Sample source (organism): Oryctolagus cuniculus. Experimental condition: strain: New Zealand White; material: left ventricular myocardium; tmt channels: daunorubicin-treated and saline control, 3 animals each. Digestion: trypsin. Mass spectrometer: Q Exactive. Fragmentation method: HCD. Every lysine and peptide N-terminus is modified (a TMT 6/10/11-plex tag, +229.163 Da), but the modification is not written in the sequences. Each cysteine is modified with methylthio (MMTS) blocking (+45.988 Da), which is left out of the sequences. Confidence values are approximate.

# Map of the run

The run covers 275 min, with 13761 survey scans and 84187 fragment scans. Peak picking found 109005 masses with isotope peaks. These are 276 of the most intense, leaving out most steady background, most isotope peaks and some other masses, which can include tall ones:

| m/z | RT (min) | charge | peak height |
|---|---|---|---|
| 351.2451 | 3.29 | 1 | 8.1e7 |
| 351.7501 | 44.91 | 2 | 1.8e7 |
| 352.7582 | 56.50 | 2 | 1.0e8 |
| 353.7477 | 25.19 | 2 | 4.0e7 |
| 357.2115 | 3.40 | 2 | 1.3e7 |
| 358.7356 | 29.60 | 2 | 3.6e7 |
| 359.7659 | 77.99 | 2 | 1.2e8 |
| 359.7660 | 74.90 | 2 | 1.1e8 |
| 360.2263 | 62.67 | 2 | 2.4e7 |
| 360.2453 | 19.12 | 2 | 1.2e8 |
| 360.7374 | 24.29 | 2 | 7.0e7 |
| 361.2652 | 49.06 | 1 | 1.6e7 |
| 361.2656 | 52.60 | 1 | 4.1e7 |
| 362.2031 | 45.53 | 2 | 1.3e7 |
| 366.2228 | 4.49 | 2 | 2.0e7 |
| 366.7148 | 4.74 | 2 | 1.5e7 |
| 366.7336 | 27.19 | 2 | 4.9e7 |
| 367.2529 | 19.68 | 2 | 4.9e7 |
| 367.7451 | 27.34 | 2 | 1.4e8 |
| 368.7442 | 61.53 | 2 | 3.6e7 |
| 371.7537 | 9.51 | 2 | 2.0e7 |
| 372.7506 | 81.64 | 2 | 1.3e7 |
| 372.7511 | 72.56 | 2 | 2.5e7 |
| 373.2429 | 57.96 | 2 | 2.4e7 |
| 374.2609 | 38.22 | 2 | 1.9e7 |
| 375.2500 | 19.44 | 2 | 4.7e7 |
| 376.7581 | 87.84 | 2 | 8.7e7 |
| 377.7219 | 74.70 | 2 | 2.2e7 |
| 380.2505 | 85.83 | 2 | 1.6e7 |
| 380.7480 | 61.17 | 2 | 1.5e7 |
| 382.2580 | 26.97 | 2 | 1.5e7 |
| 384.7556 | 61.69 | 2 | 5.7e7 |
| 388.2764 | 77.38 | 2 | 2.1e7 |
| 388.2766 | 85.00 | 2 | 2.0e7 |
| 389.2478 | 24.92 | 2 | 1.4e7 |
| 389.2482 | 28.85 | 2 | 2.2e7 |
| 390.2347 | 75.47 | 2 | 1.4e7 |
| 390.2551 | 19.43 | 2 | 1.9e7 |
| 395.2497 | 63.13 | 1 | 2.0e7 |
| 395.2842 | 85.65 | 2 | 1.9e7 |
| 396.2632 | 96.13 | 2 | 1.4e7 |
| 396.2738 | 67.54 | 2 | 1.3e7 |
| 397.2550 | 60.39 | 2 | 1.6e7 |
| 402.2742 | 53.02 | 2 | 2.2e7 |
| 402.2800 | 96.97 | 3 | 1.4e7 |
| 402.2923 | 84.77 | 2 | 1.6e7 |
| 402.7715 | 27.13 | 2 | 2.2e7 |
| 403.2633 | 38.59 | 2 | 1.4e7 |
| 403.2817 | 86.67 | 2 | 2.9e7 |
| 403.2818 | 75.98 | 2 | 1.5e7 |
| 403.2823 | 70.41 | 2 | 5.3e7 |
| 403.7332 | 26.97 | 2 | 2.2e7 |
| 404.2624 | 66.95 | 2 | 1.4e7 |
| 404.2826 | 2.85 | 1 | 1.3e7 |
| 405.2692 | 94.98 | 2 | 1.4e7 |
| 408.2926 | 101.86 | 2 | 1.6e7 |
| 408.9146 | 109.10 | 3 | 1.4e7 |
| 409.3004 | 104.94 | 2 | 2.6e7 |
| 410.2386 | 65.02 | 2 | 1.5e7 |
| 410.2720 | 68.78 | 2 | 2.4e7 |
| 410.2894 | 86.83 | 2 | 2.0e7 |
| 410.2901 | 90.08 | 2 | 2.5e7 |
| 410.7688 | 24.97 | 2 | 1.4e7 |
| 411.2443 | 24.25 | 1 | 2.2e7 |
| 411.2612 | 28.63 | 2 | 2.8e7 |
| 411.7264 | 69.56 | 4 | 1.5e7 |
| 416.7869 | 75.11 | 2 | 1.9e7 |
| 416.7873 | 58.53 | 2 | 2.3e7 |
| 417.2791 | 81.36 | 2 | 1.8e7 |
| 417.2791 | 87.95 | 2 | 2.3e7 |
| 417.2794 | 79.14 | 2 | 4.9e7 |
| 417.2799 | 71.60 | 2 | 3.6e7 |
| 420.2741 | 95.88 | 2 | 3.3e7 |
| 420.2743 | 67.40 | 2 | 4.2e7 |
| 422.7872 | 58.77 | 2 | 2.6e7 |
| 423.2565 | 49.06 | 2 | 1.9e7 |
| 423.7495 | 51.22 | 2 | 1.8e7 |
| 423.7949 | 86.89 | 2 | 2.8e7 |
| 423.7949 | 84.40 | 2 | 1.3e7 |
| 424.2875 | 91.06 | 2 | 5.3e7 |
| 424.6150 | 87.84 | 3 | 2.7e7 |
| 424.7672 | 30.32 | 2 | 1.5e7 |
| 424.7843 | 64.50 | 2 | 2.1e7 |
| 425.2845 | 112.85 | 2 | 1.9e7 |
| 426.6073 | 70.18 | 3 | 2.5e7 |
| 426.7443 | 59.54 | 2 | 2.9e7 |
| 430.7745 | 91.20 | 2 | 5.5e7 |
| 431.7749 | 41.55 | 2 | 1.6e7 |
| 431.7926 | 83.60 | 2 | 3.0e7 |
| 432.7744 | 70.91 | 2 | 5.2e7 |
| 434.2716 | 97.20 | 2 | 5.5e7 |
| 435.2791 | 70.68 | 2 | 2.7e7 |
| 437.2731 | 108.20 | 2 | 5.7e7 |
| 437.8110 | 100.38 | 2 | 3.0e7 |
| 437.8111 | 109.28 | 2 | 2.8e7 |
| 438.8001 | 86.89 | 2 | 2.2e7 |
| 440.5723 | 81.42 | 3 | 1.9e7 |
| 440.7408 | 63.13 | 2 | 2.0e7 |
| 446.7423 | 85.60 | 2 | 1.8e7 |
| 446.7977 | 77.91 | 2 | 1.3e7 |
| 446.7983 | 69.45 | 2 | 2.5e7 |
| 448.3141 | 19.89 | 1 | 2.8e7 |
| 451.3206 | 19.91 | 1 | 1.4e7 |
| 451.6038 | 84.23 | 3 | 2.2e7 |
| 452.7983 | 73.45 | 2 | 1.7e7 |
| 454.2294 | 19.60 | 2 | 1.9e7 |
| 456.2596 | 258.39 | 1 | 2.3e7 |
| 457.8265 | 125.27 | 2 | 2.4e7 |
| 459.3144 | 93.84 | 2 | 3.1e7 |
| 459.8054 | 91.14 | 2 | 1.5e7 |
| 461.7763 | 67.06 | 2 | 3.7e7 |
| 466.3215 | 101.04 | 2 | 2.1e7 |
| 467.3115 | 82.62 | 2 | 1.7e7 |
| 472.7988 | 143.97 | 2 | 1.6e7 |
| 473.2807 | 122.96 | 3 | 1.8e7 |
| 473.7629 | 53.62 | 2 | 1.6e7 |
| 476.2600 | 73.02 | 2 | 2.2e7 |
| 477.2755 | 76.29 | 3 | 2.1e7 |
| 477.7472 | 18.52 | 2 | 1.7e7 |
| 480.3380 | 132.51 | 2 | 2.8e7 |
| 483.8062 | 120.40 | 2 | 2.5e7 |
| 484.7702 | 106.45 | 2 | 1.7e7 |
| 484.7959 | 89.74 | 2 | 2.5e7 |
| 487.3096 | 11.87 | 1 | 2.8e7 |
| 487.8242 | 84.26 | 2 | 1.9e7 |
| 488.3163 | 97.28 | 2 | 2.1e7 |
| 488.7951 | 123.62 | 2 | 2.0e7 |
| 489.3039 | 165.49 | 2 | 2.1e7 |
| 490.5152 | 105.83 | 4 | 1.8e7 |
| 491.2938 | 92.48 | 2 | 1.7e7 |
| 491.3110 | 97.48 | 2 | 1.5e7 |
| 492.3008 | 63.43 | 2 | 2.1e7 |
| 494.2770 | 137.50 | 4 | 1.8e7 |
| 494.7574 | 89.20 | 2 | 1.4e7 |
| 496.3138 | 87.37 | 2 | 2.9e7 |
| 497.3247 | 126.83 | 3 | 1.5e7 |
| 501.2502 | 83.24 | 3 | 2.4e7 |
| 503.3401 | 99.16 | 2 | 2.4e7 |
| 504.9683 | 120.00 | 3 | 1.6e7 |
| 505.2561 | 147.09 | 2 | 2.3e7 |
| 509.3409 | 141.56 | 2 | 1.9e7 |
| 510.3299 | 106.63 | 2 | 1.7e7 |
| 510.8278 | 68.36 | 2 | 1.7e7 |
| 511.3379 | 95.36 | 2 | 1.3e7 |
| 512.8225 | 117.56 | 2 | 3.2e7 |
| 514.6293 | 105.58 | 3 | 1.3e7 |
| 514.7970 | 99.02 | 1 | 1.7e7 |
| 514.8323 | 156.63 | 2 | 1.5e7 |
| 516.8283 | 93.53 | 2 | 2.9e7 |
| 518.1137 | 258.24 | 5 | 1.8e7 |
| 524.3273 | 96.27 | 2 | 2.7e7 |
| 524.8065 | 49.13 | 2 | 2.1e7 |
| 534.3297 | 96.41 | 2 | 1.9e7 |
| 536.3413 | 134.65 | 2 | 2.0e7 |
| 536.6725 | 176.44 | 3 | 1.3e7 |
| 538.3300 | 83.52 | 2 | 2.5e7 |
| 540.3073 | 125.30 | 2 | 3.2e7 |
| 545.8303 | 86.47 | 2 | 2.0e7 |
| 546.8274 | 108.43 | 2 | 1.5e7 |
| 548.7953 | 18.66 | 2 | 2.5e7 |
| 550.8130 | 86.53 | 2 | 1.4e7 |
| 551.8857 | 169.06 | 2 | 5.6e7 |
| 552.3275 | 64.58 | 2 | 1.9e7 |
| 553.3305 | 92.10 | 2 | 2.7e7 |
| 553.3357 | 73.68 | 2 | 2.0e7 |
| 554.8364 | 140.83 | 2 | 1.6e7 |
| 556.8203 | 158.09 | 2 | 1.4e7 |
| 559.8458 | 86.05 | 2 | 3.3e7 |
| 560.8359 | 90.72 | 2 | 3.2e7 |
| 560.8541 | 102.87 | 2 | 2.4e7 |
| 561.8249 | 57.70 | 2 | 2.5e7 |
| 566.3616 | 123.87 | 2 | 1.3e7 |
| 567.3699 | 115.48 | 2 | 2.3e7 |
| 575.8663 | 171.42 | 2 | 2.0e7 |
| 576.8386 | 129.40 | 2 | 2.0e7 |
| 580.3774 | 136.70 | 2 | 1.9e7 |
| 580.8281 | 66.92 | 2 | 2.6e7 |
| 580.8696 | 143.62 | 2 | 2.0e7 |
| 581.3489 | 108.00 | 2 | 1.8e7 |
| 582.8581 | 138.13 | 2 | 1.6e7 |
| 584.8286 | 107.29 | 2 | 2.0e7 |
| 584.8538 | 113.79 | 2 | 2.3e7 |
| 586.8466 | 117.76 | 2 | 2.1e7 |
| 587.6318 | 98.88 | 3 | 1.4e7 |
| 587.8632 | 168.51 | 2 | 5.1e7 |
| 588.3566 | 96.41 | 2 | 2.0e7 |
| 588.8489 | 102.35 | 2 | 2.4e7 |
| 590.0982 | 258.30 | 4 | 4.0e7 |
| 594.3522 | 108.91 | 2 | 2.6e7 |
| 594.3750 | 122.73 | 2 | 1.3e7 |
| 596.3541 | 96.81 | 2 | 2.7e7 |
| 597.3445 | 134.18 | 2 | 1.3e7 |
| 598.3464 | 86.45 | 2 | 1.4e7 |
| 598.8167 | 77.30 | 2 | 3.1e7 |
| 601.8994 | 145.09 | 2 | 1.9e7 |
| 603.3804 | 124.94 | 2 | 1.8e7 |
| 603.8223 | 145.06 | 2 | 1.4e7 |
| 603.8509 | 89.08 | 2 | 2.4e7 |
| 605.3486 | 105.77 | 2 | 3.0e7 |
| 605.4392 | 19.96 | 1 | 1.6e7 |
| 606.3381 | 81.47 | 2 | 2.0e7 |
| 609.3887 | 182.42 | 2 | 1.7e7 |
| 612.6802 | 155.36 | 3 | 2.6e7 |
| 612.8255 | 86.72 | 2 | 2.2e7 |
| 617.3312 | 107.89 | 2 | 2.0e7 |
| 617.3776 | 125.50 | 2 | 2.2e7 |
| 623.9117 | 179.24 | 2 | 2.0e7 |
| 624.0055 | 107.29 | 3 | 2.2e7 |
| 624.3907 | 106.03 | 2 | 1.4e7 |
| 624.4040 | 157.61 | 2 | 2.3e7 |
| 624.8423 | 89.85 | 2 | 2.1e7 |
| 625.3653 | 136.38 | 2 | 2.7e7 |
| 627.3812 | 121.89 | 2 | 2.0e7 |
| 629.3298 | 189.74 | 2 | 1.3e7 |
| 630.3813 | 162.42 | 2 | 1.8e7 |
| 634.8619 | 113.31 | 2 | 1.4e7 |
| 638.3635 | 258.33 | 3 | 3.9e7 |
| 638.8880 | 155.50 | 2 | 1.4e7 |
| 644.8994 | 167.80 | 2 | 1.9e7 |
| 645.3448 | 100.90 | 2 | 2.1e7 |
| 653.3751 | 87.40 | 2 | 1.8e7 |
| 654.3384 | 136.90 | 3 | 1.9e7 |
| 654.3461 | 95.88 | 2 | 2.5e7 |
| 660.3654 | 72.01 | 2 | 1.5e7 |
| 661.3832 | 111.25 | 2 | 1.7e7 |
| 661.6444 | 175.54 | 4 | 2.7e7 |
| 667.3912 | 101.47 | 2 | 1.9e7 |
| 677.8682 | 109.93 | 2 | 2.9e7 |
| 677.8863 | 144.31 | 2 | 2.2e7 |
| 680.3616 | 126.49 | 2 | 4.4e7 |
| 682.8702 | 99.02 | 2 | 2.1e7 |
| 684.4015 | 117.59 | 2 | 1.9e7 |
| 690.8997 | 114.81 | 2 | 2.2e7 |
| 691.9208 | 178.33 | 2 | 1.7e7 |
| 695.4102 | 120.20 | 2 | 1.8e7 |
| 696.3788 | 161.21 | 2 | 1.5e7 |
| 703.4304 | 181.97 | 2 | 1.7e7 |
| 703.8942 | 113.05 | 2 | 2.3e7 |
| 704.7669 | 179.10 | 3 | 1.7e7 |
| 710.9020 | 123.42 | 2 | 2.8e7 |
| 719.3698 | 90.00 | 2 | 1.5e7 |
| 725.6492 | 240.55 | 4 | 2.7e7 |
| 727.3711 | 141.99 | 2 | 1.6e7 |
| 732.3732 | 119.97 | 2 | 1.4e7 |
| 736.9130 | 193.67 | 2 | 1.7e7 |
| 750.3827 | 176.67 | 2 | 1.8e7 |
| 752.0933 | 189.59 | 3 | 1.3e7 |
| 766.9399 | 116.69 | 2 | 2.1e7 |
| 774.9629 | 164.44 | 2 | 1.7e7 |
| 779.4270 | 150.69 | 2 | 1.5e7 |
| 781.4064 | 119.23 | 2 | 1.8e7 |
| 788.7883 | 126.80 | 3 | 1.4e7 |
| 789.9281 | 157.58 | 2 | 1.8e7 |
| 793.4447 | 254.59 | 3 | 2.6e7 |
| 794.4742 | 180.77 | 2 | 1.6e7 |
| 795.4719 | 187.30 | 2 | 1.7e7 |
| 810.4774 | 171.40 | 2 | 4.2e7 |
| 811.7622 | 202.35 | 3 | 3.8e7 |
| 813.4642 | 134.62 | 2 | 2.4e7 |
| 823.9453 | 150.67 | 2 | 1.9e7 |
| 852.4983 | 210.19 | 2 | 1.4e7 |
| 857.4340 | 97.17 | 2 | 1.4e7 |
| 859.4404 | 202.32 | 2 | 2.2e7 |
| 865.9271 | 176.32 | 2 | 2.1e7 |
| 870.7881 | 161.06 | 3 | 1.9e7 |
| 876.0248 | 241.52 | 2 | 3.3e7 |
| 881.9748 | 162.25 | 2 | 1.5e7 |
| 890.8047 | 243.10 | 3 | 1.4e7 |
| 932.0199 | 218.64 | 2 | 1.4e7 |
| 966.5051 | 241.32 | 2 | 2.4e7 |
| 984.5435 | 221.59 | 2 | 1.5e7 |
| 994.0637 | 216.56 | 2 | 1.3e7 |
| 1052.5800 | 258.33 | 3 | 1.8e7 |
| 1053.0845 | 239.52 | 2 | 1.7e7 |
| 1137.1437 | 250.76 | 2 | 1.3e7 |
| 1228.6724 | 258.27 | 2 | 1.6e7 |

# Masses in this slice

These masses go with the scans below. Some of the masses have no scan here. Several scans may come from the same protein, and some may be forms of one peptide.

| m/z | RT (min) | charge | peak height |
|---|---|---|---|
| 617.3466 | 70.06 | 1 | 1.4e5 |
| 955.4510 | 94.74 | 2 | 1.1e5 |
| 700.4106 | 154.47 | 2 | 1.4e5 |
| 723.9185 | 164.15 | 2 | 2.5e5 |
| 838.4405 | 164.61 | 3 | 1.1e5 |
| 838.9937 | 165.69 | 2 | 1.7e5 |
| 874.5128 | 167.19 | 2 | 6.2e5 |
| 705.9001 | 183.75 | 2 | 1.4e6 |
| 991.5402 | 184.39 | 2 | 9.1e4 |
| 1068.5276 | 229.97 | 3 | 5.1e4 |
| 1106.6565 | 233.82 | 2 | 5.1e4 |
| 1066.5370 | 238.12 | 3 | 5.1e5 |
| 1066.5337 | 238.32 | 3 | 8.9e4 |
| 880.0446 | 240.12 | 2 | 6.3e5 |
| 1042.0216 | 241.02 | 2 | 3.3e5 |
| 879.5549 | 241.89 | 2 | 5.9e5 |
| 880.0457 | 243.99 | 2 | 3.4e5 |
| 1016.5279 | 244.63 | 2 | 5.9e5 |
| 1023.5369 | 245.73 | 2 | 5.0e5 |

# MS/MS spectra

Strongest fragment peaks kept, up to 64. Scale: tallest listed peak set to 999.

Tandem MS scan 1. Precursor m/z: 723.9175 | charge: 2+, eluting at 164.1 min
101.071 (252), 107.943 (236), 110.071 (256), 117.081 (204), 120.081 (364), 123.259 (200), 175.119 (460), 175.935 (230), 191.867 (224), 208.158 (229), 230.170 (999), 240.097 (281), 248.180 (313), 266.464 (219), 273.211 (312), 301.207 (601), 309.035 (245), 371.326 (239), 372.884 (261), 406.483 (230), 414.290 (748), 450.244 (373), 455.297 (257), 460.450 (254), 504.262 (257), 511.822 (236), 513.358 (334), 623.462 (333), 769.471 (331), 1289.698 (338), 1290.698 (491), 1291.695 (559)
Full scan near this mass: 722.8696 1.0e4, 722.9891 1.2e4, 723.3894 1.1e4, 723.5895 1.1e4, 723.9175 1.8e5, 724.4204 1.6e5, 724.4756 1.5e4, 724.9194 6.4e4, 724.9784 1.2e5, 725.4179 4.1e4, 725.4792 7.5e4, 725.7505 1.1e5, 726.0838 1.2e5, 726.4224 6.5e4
Candidate peptides:
* ALVQQVEQFR: 0.99
Source protein: Apolipoprotein A-IV (APOA4, B7NZM0)
Assigned peaks:
mz,ion
175.12,y1
450.24,y3
301.21,b1
414.29,b2
513.36,b3
769.47,b5
273.21,a1
101.07,immonium Q
120.08,immonium F
230.17,whole tag

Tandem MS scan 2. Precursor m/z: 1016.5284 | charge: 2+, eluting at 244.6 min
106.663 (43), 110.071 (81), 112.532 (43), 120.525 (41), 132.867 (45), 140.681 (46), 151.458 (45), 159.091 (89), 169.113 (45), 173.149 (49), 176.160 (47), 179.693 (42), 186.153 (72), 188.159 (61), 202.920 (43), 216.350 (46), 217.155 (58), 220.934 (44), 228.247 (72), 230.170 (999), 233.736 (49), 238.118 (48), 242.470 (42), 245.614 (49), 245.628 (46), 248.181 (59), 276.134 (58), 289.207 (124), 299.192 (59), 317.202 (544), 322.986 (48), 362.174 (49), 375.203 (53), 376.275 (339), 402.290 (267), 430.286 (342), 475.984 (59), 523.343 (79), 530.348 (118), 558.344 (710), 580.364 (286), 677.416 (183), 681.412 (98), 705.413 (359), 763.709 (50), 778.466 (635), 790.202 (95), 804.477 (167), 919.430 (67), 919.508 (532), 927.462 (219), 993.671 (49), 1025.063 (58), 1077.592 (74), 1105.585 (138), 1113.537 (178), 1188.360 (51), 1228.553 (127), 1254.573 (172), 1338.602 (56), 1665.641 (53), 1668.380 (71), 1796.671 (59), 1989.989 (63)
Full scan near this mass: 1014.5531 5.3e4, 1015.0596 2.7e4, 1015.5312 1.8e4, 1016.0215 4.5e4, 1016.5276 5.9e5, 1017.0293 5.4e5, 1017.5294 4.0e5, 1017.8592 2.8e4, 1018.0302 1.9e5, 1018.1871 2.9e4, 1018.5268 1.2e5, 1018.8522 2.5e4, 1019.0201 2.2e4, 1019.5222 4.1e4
Candidate peptides:
* SIQFVDWCPTGFK: 0.99
Source protein: Tubulin alpha chain (TUBA1B, A0A5F9CBL0)
Assigned peaks:
mz,ion
376.28,y1
523.34,y2
580.36,y3
681.41,y4
778.47,y5
927.46,y6
1113.54,y7
317.20,b1
430.29,b2
558.34,b3
705.41,b4
804.48,b5
919.51,b6
1105.59,b7
1254.57,b8
289.21,a1
402.29,a2
530.35,a3
677.42,a4
1077.59,a7
276.13,QF internal
375.20,QFV internal
159.09,immonium W
230.17,whole tag

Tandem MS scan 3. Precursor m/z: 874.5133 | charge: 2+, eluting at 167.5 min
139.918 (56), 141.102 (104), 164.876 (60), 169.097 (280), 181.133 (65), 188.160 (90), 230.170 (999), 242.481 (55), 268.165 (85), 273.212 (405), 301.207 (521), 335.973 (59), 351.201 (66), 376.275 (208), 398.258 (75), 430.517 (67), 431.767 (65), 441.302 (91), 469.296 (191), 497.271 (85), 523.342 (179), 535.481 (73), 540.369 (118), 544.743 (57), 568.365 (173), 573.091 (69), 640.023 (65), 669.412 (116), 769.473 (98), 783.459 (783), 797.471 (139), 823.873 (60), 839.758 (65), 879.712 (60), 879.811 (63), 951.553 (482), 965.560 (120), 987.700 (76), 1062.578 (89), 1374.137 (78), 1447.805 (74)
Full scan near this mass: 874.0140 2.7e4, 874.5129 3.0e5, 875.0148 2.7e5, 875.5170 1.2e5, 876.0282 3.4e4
Candidate peptides:
* APAVTQPAPYFK: 0.99
Source protein: Thioredoxin-dependent peroxide reductase, mitochondrial (PRDX3, A0A5F9C1C3)
Assigned peaks:
mz,ion
376.28,y1
523.34,y2
783.46,y4
951.55,y6
1447.81,y11
301.21,b1
398.26,b2
469.30,b3
568.37,b4
669.41,b5
797.47,b6
965.56,b8
1062.58,y7-NH3
273.21,a1
441.30,a3
540.37,a4
769.47,a6
141.10,PA-CO internal
169.10,PA internal
268.17,PAV internal
497.27,PAVTQ internal
230.17,whole tag

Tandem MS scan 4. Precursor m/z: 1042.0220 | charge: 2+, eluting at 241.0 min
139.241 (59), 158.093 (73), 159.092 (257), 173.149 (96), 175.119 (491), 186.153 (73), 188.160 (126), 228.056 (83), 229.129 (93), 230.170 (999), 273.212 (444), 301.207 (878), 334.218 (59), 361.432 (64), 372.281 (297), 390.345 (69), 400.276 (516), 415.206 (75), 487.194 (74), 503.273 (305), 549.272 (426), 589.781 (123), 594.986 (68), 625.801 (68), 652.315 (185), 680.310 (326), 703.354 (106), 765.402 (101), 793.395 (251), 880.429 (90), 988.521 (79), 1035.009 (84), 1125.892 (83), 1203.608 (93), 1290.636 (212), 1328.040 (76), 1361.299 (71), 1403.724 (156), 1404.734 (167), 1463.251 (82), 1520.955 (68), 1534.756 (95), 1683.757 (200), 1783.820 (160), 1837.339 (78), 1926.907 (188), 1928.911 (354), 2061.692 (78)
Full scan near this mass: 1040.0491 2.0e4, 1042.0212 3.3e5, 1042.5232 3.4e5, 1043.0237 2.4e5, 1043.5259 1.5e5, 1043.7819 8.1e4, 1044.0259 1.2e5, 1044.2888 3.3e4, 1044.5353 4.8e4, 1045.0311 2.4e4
Candidate peptides:
* AVCMLSNTTAIAEAWAR: 0.99
Source protein: Tubulin alpha chain (TUBA1B, A0A5F9CBL0)
Assigned peaks:
mz,ion
175.12,y1
503.27,y4
703.35,y6
988.52,y9
1203.61,y11
1290.64,y12
1403.72,y13
1534.76,y14
1683.76,y15
301.21,b1
400.28,b2
549.27,b3
680.31,b4
793.40,b5
880.43,b6
158.09,y1-NH3
229.13,y2-NH3
415.21,y3-NH3
273.21,a1
372.28,a2
652.32,a4
765.40,a5
159.09,immonium W
230.17,whole tag
1404.73,y13+i

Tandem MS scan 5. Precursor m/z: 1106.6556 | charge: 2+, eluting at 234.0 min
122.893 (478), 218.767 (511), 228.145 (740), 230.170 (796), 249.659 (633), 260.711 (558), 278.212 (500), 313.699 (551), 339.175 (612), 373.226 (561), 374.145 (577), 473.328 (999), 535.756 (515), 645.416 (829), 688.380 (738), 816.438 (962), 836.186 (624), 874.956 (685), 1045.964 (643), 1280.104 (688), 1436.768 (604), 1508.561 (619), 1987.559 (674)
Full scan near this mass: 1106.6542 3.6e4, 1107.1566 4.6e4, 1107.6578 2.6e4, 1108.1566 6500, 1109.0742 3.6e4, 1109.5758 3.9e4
Candidate peptides:
* GSSGGIQPDLLISLTAPK: 0.60
Source protein: NAD(P)H-hydrate epimerase (APOA1BP, G1TB49), if the peptide is right
Assigned peaks:
mz,ion
473.33,y2
645.42,y4
688.38,b6
816.44,b7
1436.77,b13-H2O
230.17,whole tag

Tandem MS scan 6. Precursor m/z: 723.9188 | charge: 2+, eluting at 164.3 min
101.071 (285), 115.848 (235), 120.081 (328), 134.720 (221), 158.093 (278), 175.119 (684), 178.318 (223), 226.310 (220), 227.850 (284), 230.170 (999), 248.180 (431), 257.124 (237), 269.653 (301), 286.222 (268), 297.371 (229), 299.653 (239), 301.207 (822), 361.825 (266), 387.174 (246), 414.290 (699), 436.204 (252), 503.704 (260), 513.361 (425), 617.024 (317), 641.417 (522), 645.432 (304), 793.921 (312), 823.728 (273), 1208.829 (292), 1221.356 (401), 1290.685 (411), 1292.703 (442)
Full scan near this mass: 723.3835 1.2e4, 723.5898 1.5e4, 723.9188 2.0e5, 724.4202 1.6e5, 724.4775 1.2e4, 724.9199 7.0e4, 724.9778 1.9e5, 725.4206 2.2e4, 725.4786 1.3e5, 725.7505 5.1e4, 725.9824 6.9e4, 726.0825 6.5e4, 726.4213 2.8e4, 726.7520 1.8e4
The same precursor as scan 1 and at about the same time. Recurring here: scan 1's b1, b2, b3 and y1.
Candidate peptides:
* ALVQQVEQFR: 0.98
Source protein: Apolipoprotein A-IV (APOA4, B7NZM0)
Assigned peaks:
mz,ion
175.12,y1
301.21,b1
414.29,b2
513.36,b3
641.42,b4
158.09,y1-NH3
101.07,immonium Q
120.08,immonium F
230.17,whole tag

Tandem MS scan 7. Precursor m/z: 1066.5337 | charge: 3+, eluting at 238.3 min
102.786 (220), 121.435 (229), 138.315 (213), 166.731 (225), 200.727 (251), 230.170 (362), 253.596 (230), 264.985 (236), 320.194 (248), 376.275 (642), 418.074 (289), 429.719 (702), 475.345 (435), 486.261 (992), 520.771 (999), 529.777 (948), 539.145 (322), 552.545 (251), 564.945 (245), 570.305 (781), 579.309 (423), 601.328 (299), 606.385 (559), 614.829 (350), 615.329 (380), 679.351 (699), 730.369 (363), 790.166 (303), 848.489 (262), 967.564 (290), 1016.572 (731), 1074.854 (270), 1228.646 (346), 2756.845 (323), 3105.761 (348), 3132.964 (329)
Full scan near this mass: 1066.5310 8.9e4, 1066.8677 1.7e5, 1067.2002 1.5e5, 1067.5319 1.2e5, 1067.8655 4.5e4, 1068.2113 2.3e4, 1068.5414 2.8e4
Candidate peptides:
* AYHEQLSVAEITNACFEPANQMVK: 0.99
Source protein: Tubulin alpha chain (TUBA1B, A0A5F9CBL0)
Assigned peaks:
mz,ion
376.28,y1
475.35,y2
606.39,y3
848.49,y5
1016.57,y7
601.33,b3
730.37,b4
429.72,b5(2+)
486.26,b6(2+)
529.78,b7(2+)
579.31,b8(2+)
1228.65,b9
614.83,b9(2+)
679.35,b10(2+)
520.77,b7-H2O(2+)
570.31,b8-H2O(2+)
230.17,whole tag
615.33,b9(2+)+i

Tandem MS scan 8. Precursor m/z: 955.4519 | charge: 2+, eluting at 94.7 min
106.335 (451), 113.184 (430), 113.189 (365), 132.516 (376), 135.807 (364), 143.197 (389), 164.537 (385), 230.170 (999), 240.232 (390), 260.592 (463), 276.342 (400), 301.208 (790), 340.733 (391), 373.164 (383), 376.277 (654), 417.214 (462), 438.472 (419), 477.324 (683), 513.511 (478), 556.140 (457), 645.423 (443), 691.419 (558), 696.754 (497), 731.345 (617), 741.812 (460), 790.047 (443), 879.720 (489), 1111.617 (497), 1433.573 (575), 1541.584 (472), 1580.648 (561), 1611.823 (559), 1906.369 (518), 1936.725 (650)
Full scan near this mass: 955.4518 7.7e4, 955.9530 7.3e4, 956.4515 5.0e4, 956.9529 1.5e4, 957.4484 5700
Candidate peptides:
* AAEDDEEDDVDTK: 0.90
Source protein: Prothymosin alpha (A0A5F9CZF0)
Assigned peaks:
mz,ion
376.28,y1
477.32,y2
691.42,y4
301.21,b1
731.35,b5
1433.57,b11
230.17,whole tag

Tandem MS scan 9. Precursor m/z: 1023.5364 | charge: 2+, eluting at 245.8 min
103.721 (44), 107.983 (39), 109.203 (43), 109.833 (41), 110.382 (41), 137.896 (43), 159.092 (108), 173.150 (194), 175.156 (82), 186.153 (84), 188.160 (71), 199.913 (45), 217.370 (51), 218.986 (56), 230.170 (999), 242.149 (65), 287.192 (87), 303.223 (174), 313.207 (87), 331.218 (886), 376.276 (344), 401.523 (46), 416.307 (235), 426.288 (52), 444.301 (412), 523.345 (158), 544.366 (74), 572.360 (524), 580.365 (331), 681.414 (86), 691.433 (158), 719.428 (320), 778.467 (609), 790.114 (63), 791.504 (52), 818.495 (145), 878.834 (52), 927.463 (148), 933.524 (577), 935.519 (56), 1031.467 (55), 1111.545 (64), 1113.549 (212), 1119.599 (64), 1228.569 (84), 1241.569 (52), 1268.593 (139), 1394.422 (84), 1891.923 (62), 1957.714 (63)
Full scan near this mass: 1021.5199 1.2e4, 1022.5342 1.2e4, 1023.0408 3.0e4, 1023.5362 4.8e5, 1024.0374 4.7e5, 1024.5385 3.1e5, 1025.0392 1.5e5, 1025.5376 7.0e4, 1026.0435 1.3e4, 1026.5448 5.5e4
Candidate peptides:
* TIQFVDWCPTGFK: 0.99
Source protein: a variant or close relative of Tubulin alpha chain (TUBA1B, A0A5F9CBL0)
Assigned peaks:
mz,ion
376.28,y1
523.35,y2
580.37,y3
681.41,y4
778.47,y5
927.46,y6
1113.55,y7
1228.57,y8
331.22,b1
444.30,b2
572.36,b3
719.43,b4
818.50,b5
933.52,b6
1119.60,b7
1268.59,b8
426.29,b2-H2O
303.22,a1
416.31,a2
544.37,a3
691.43,a4
242.15,IQ internal
159.09,immonium W
230.17,whole tag

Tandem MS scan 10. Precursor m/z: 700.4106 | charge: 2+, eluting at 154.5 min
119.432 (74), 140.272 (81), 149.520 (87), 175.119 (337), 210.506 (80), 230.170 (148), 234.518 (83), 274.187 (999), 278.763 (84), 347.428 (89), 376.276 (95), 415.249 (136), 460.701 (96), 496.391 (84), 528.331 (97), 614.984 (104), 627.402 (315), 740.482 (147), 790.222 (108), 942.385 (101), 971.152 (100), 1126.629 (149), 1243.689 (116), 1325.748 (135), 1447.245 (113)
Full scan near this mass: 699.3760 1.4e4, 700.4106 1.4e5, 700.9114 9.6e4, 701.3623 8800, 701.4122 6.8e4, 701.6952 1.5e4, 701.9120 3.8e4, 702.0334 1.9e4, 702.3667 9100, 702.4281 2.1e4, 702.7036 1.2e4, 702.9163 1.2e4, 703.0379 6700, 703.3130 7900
Candidate peptides:
* GQLVLAAEDVR: 0.99
Source protein: Apolipoprotein A-IV (APOA4, B7NZM0)
Assigned peaks:
mz,ion
175.12,y1
274.19,y2
415.25,b2
528.33,b3
627.40,b4
740.48,b5
1126.63,b9
230.17,whole tag

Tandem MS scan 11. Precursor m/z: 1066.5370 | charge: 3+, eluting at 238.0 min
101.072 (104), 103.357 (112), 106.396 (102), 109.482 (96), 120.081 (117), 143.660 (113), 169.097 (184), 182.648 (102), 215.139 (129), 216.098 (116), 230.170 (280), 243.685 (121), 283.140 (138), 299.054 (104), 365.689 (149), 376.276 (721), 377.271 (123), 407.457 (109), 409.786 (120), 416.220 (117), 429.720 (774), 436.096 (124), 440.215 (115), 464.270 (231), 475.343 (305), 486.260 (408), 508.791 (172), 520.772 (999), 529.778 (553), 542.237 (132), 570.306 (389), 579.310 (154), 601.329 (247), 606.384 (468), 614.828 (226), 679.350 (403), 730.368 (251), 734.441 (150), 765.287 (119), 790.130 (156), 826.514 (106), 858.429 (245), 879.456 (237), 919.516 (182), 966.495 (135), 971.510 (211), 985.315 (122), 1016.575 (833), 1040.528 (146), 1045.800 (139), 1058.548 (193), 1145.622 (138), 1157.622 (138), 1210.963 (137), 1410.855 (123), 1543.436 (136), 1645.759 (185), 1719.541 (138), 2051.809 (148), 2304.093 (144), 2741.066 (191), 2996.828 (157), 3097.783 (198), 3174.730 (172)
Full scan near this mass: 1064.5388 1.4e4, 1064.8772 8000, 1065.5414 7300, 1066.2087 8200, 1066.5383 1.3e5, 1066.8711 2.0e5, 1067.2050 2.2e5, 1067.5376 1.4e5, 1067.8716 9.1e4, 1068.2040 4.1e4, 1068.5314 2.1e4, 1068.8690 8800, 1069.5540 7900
The same precursor as scan 7 and at about the same time. Recurring here: that scan's b7(2+), b8(2+), b9(2+), b10(2+), y1, y2, y3 and y7.
Candidate peptides:
* AYHEQLSVAEITNACFEPANQMVK: 0.99
Source protein: Tubulin alpha chain (TUBA1B, A0A5F9CBL0)
Assigned peaks:
mz,ion
376.28,y1
475.34,y2
606.38,y3
734.44,y4
919.52,y6
1016.58,y7
508.79,y7(2+)
1145.62,y8
464.27,b2
601.33,b3
730.37,b4
365.69,b4(2+)
858.43,b5
429.72,b5(2+)
971.51,b6
486.26,b6(2+)
1058.55,b7
529.78,b7(2+)
1157.62,b8
579.31,b8(2+)
614.83,b9(2+)
679.35,b10(2+)
1040.53,b7-H2O
520.77,b7-H2O(2+)
570.31,b8-H2O(2+)
169.10,PA internal
215.14,IT internal
216.10,TN internal
283.14,PAN internal
542.24,PANQM internal
101.07,immonium Q
120.08,immonium F
230.17,whole tag

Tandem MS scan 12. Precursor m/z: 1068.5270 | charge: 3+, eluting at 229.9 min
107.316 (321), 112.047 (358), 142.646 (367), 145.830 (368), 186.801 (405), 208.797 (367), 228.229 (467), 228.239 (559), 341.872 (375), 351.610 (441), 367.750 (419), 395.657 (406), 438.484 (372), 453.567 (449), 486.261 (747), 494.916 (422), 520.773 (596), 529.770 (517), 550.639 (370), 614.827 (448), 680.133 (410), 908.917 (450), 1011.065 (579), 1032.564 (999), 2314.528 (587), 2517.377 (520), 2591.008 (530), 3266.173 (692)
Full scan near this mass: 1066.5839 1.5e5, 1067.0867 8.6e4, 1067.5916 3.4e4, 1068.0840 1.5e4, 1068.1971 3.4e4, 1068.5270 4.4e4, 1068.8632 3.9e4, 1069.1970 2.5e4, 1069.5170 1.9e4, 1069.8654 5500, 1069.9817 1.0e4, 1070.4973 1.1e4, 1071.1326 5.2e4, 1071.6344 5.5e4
Candidate peptides:
* AYHEQLSVAEITSSCFEPNSQMVK at M+1: 0.60
Source protein: a variant or close relative of Tubulin alpha chain (TUBA1B, A0A5F9CBL0), if the peptide is right
Assigned peaks:
mz,ion
1032.56,y7
486.26,b6(2+)
529.77,b7(2+)
614.83,b9(2+)
520.77,b7-H2O(2+)

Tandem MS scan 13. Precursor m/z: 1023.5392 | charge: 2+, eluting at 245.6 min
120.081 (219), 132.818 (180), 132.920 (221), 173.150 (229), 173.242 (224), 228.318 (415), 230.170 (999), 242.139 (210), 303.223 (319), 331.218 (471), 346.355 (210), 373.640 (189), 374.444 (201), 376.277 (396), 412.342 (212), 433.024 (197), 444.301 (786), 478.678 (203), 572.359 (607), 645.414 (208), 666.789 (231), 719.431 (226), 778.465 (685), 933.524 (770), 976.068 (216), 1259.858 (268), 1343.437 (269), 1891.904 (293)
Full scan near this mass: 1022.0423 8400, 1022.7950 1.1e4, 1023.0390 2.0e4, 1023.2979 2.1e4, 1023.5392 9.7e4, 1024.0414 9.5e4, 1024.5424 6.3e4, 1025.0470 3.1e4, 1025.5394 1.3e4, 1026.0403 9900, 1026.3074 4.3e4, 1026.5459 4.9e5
The same precursor as scan 9 and at about the same time. Recurring here: scan 9's b1, b2, b3, b4, b6, y1 and y5.
Candidate peptides:
* TIQFVDWCPTGFK: 0.99
Source protein: a variant or close relative of Tubulin alpha chain (TUBA1B, A0A5F9CBL0)
Assigned peaks:
mz,ion
376.28,y1
778.47,y5
331.22,b1
444.30,b2
572.36,b3
719.43,b4
933.52,b6
303.22,a1
120.08,immonium F
230.17,whole tag

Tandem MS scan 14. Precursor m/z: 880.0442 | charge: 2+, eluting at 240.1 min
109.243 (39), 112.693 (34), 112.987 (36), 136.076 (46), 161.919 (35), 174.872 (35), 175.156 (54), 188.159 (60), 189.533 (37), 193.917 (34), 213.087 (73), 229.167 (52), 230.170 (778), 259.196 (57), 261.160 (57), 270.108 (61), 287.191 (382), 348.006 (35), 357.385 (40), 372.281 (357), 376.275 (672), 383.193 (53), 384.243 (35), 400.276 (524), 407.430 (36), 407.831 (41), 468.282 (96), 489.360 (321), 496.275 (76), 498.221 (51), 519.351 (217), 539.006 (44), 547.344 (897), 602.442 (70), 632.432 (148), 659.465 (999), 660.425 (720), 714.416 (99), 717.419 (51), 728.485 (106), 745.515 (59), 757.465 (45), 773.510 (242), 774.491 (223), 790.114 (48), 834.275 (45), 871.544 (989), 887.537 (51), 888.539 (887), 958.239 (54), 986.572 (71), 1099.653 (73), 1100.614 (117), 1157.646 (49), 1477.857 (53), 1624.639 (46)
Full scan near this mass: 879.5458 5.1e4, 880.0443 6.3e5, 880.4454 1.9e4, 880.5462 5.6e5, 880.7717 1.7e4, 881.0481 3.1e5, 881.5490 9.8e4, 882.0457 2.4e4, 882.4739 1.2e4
Candidate peptides:
* GLFIIDPN(deam)GIIK: 0.99
Source protein: Thioredoxin-dependent peroxide reductase, mitochondrial (PRDX3, A0A5F9C1C3)
Assigned peaks:
mz,ion
376.28,y1
489.36,y2
602.44,y3
659.47,y4
774.49,y5
871.54,y6
986.57,y7
1099.65,y8
287.19,b1
400.28,b2
547.34,b3
660.43,b4
773.51,b5
888.54,b6
1100.61,b8
1157.65,b9
757.47,y5-NH3
259.20,a1
372.28,a2
519.35,a3
632.43,a4
745.52,a5
213.09,DP internal
261.16,LF internal
270.11,PN(deam)G internal
383.19,PN(deam)GI internal
496.28,PN(deam)GII internal
230.17,whole tag

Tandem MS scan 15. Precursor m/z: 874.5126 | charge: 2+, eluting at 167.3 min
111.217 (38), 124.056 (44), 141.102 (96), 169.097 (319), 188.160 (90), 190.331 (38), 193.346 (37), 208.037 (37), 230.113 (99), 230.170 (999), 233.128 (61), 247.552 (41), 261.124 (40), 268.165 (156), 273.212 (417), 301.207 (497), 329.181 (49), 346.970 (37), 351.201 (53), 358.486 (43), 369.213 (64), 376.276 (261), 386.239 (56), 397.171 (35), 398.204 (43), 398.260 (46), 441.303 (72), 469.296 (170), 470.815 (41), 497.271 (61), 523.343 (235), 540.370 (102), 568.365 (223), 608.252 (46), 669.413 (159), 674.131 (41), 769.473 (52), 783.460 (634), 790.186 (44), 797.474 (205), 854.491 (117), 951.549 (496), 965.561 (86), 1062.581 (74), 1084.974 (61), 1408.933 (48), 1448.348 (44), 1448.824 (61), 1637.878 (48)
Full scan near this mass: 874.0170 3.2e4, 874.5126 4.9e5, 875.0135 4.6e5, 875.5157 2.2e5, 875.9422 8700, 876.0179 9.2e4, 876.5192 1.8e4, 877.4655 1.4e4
The same precursor as scan 3 and at about the same time. Shared peaks include that scan's b4, b5, b6, b8, y1, y2, y4 and y6.
Candidate peptides:
* APAVTQPAPYFK: 0.99
Source protein: Thioredoxin-dependent peroxide reductase, mitochondrial (PRDX3, A0A5F9C1C3)
Assigned peaks:
mz,ion
376.28,y1
523.34,y2
783.46,y4
854.49,y5
951.55,y6
301.21,b1
398.26,b2
469.30,b3
568.37,b4
669.41,b5
797.47,b6
965.56,b8
1062.58,y7-NH3
273.21,a1
441.30,a3
540.37,a4
769.47,a6
141.10,PA-CO internal
169.10,PA internal
230.11,TQ internal
233.13,PY-CO internal
261.12,PY internal
268.17,PAV internal
329.18,VTQ internal
369.21,PAVT internal
398.20,TQPA internal
497.27,PAVTQ internal
230.17,whole tag

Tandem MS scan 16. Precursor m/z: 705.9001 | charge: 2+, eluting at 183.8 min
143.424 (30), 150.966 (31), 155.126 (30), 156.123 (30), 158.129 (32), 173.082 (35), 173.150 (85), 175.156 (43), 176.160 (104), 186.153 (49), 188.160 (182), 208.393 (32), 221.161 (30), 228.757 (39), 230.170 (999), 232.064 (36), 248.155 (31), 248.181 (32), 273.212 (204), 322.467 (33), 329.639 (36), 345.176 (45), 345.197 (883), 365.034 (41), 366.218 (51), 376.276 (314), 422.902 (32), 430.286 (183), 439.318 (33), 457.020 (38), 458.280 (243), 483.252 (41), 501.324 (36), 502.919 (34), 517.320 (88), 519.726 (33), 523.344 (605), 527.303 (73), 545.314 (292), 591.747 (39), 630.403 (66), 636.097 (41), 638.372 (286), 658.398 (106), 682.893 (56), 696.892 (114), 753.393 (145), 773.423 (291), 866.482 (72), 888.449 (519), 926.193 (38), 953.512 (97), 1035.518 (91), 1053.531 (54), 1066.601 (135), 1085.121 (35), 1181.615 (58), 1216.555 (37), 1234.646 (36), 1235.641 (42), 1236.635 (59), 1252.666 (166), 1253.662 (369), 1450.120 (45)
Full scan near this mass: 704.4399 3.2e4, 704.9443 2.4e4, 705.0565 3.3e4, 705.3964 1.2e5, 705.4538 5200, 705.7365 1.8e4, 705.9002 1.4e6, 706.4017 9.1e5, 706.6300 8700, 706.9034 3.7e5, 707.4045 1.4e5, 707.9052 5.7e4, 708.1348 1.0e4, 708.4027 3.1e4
Candidate peptides:
* DLSLDDFK: 0.99
Source protein: Thioredoxin-dependent peroxide reductase, mitochondrial (PRDX3, A0A5F9C1C3)
Assigned peaks:
mz,ion
376.28,y1
523.34,y2
638.37,y3
753.39,y4
866.48,y5
953.51,y6
1066.60,y7
345.20,b1
458.28,b2
545.31,b3
658.40,b4
773.42,b5
888.45,b6
1035.52,b7
527.30,b3-H2O
430.29,a2
517.32,a3
630.40,a4
696.89,prec-H2O(2+)
230.17,whole tag

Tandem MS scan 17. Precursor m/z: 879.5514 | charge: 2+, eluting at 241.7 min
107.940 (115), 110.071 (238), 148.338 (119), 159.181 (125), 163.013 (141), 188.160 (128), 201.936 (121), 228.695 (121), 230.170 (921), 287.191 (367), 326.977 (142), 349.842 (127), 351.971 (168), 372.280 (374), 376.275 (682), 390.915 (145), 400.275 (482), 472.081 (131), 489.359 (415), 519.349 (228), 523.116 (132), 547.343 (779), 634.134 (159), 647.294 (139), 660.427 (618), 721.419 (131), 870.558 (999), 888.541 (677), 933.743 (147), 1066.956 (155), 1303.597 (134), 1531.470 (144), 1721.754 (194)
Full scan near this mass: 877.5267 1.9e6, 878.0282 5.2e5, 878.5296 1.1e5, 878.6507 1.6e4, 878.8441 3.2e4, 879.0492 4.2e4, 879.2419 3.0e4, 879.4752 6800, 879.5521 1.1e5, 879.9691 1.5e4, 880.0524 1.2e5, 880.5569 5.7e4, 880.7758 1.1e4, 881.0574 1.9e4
Compared with scan 14, the neutral mass is about 0.99 Da lighter. Shared peaks include scan 14's b1, b2, b3, b4, b6, y1 and y2. Moved by the same mass: scan 14's y6 to 870.56.
Candidate peptides:
* GLFIIDPNGIIK: 0.99
Source protein: Thioredoxin-dependent peroxide reductase, mitochondrial (PRDX3, A0A5F9C1C3)
Assigned peaks:
mz,ion
376.28,y1
489.36,y2
870.56,y6
287.19,b1
400.28,b2
547.34,b3
660.43,b4
888.54,b6
372.28,a2
519.35,a3
230.17,whole tag

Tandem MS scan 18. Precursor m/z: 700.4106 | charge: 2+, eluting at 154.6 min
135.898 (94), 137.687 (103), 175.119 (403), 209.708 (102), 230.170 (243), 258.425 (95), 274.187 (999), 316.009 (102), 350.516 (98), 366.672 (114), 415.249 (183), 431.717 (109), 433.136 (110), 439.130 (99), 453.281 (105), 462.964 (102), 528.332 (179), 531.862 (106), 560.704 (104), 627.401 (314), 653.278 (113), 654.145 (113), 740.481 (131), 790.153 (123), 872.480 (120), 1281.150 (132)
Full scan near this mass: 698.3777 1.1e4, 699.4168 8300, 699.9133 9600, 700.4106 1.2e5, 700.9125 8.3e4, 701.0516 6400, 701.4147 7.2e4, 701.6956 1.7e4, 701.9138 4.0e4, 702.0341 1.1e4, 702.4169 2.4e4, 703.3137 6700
The same precursor as scan 10 and at about the same time. The peaks in common include that scan's b2, b3, b4, b5, y1 and y2.
Candidate peptides:
* GQLVLAAEDVR: 0.99
Source protein: Apolipoprotein A-IV (APOA4, B7NZM0)
Assigned peaks:
mz,ion
175.12,y1
274.19,y2
872.48,y8
415.25,b2
528.33,b3
627.40,b4
740.48,b5
230.17,whole tag

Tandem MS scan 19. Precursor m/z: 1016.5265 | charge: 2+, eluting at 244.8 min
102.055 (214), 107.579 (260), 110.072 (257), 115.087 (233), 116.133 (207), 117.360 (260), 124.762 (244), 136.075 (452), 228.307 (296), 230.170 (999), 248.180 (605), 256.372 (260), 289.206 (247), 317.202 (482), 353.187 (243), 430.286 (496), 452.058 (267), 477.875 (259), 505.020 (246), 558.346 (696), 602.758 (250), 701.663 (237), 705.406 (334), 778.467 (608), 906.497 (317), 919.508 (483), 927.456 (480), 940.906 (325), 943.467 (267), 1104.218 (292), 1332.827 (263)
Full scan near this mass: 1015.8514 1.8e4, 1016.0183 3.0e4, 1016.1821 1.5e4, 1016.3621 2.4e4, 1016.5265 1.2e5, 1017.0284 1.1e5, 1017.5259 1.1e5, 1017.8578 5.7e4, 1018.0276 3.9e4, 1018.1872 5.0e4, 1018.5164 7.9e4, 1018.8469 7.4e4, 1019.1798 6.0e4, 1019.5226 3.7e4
Same precursor as scan 2 and at about the same time. Shared peaks include scan 2's b1, b2, b3, b4, b6, y5 and y6.
Candidate peptides:
* SIQFVDWCPTGFK: 0.65
* TVQFVDWCPTGFK: 0.30
Another sequence also explains some of the peaks.
Source protein: Tubulin alpha chain (TUBA1B, A0A5F9CBL0), if the peptide is right
Assigned peaks for the first candidate:
mz,ion
778.47,y5
927.46,y6
317.20,b1
430.29,b2
558.35,b3
705.41,b4
919.51,b6
289.21,a1
230.17,whole tag

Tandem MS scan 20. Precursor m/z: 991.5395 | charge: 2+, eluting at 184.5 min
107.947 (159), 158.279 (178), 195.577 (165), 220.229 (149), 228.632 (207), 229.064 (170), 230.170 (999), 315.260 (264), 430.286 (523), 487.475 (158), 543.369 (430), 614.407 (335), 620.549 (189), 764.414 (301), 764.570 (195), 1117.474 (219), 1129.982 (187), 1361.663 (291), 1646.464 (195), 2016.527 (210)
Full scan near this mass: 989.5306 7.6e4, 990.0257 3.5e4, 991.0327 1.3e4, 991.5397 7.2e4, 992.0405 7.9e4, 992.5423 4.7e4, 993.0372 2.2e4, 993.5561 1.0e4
Candidate peptides:
* ISLAPYTQDMQEK: 0.90
Source protein: Apolipoprotein A-IV (APOA4, B7NZM0)
Assigned peaks:
mz,ion
764.41,y4
430.29,b2
543.37,b3
614.41,b4
315.26,a1
230.17,whole tag

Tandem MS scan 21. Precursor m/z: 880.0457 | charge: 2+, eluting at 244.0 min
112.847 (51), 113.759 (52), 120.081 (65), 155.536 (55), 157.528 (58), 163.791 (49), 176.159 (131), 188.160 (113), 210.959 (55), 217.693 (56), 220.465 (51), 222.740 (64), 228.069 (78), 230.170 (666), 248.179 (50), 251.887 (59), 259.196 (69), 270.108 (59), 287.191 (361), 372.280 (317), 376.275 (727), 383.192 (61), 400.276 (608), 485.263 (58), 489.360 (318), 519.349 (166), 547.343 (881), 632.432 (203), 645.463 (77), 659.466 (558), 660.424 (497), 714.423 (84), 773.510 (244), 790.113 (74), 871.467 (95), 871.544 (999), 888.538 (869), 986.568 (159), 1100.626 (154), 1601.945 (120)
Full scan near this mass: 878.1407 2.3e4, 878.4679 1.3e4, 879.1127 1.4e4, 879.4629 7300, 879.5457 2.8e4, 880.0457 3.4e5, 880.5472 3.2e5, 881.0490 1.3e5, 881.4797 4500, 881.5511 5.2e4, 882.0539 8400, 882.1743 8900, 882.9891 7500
The same precursor as scan 14, but 4 min later. Recurring here: scan 14's b5, b6, b8, y1, y2, y4, y6 and y7.
Candidate peptides:
* GLFIIDPN(deam)GIIK: 0.99
Source protein: Thioredoxin-dependent peroxide reductase, mitochondrial (PRDX3, A0A5F9C1C3)
Assigned peaks:
mz,ion
376.28,y1
489.36,y2
659.47,y4
871.54,y6
986.57,y7
287.19,b1
400.28,b2
547.34,b3
660.42,b4
773.51,b5
888.54,b6
1100.63,b8
259.20,a1
372.28,a2
519.35,a3
632.43,a4
270.11,PN(deam)G internal
383.19,PN(deam)GI internal
120.08,immonium F
230.17,whole tag

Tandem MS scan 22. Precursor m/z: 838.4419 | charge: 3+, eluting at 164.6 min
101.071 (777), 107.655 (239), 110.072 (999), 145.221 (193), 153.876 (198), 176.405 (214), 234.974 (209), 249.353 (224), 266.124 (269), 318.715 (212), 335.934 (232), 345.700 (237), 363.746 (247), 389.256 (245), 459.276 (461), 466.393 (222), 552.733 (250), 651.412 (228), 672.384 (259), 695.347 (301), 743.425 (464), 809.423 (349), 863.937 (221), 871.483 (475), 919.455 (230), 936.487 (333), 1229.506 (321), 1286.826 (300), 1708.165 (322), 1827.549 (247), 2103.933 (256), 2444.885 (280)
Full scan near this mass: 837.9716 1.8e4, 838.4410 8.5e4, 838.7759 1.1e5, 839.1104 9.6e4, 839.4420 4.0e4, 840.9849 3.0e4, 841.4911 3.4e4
Candidate peptides:
* TQVNAQAEQLQHQLAGYTQR: 0.90
Source protein: Apolipoprotein A-IV (APOA4, B7NZM0)
Assigned peaks:
mz,ion
695.35,y6
936.49,y8
459.28,b2
672.38,b4
743.43,b5
871.48,b6
919.46,y8-NH3
101.07,immonium Q
110.07,immonium H

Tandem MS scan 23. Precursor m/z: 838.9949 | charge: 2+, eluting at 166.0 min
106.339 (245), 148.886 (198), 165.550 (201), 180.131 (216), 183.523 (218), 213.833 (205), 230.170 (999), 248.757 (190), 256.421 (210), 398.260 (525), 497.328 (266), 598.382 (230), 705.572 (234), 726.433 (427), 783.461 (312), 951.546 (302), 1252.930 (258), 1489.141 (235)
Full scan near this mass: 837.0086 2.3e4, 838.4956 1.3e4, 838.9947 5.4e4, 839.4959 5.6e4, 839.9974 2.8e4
Relative to scan 15, this peptide measures about 71.04 Da lighter. Shared peaks include scan 15's y4 and y6. Shifted by that mass: scan 15's b3 to 398.26 (b2 here), b4 to 497.33 (b3 here), b5 to 598.38 (b4 here), b6 to 726.43 (b5 here).
Candidate peptides:
* PAVTQPAPYFK: 0.99
Source protein: Thioredoxin-dependent peroxide reductase, mitochondrial (PRDX3, A0A5F9C1C3)
Assigned peaks:
mz,ion
783.46,y4
951.55,y6
398.26,b2
497.33,b3
598.38,b4
726.43,b5
230.17,whole tag

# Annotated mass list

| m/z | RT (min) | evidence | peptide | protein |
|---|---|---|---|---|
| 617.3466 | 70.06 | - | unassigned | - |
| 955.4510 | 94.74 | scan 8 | AAEDDEEDDVDTK | Prothymosin alpha (A0A5F9CZF0) |
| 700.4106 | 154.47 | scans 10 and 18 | GQLVLAAEDVR | APOA4 |
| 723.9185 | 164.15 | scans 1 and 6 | ALVQQVEQFR | APOA4 |
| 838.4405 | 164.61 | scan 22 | TQVNAQAEQLQHQLAGYTQR | APOA4 |
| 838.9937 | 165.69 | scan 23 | PAVTQPAPYFK | PRDX3 |
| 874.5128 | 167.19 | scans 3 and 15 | APAVTQPAPYFK | PRDX3 |
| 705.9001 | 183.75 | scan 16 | DLSLDDFK | PRDX3 |
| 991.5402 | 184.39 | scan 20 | ISLAPYTQDMQEK | APOA4 |
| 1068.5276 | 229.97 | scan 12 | AYHEQLSVAEITSSCFEPNSQMVK at M+1 (uncertain) | a variant or close relative of TUBA1B, if the peptide is right |
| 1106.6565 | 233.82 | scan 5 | GSSGGIQPDLLISLTAPK (uncertain) | APOA1BP, if the peptide is right |
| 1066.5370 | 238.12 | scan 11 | AYHEQLSVAEITNACFEPANQMVK | TUBA1B |
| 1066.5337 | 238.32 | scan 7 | AYHEQLSVAEITNACFEPANQMVK | TUBA1B |
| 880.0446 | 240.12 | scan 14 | GLFIIDPN(deam)GIIK | PRDX3 |
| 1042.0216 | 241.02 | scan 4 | AVCMLSNTTAIAEAWAR | TUBA1B |
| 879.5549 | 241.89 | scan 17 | GLFIIDPNGIIK | PRDX3 |
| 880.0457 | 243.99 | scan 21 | GLFIIDPN(deam)GIIK | PRDX3 |
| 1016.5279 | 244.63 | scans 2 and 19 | SIQFVDWCPTGFK | TUBA1B |
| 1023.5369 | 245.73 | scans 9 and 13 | TIQFVDWCPTGFK | a variant or close relative of TUBA1B |

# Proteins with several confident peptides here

- Scans 1, 6, 10, 18, 20 and 22: 4 peptides of Apolipoprotein A-IV (APOA4, B7NZM0). These scans cover residues 144-163, 221-233, 265-275 and 317-326 of its 390 residues.
- Scans 2, 4, 7, 9, 11 and 13: 4 peptides of Tubulin alpha chain (TUBA1B, A0A5F9CBL0) or of its close relatives. Scans 12 and 19 may belong here too.
- Scans 3, 14, 15, 16, 17, 21 and 23: 4 peptides of Thioredoxin-dependent peroxide reductase, mitochondrial (PRDX3, A0A5F9C1C3). These scans cover residues 84-95, 106-113 and 207-218 of its 307 residues.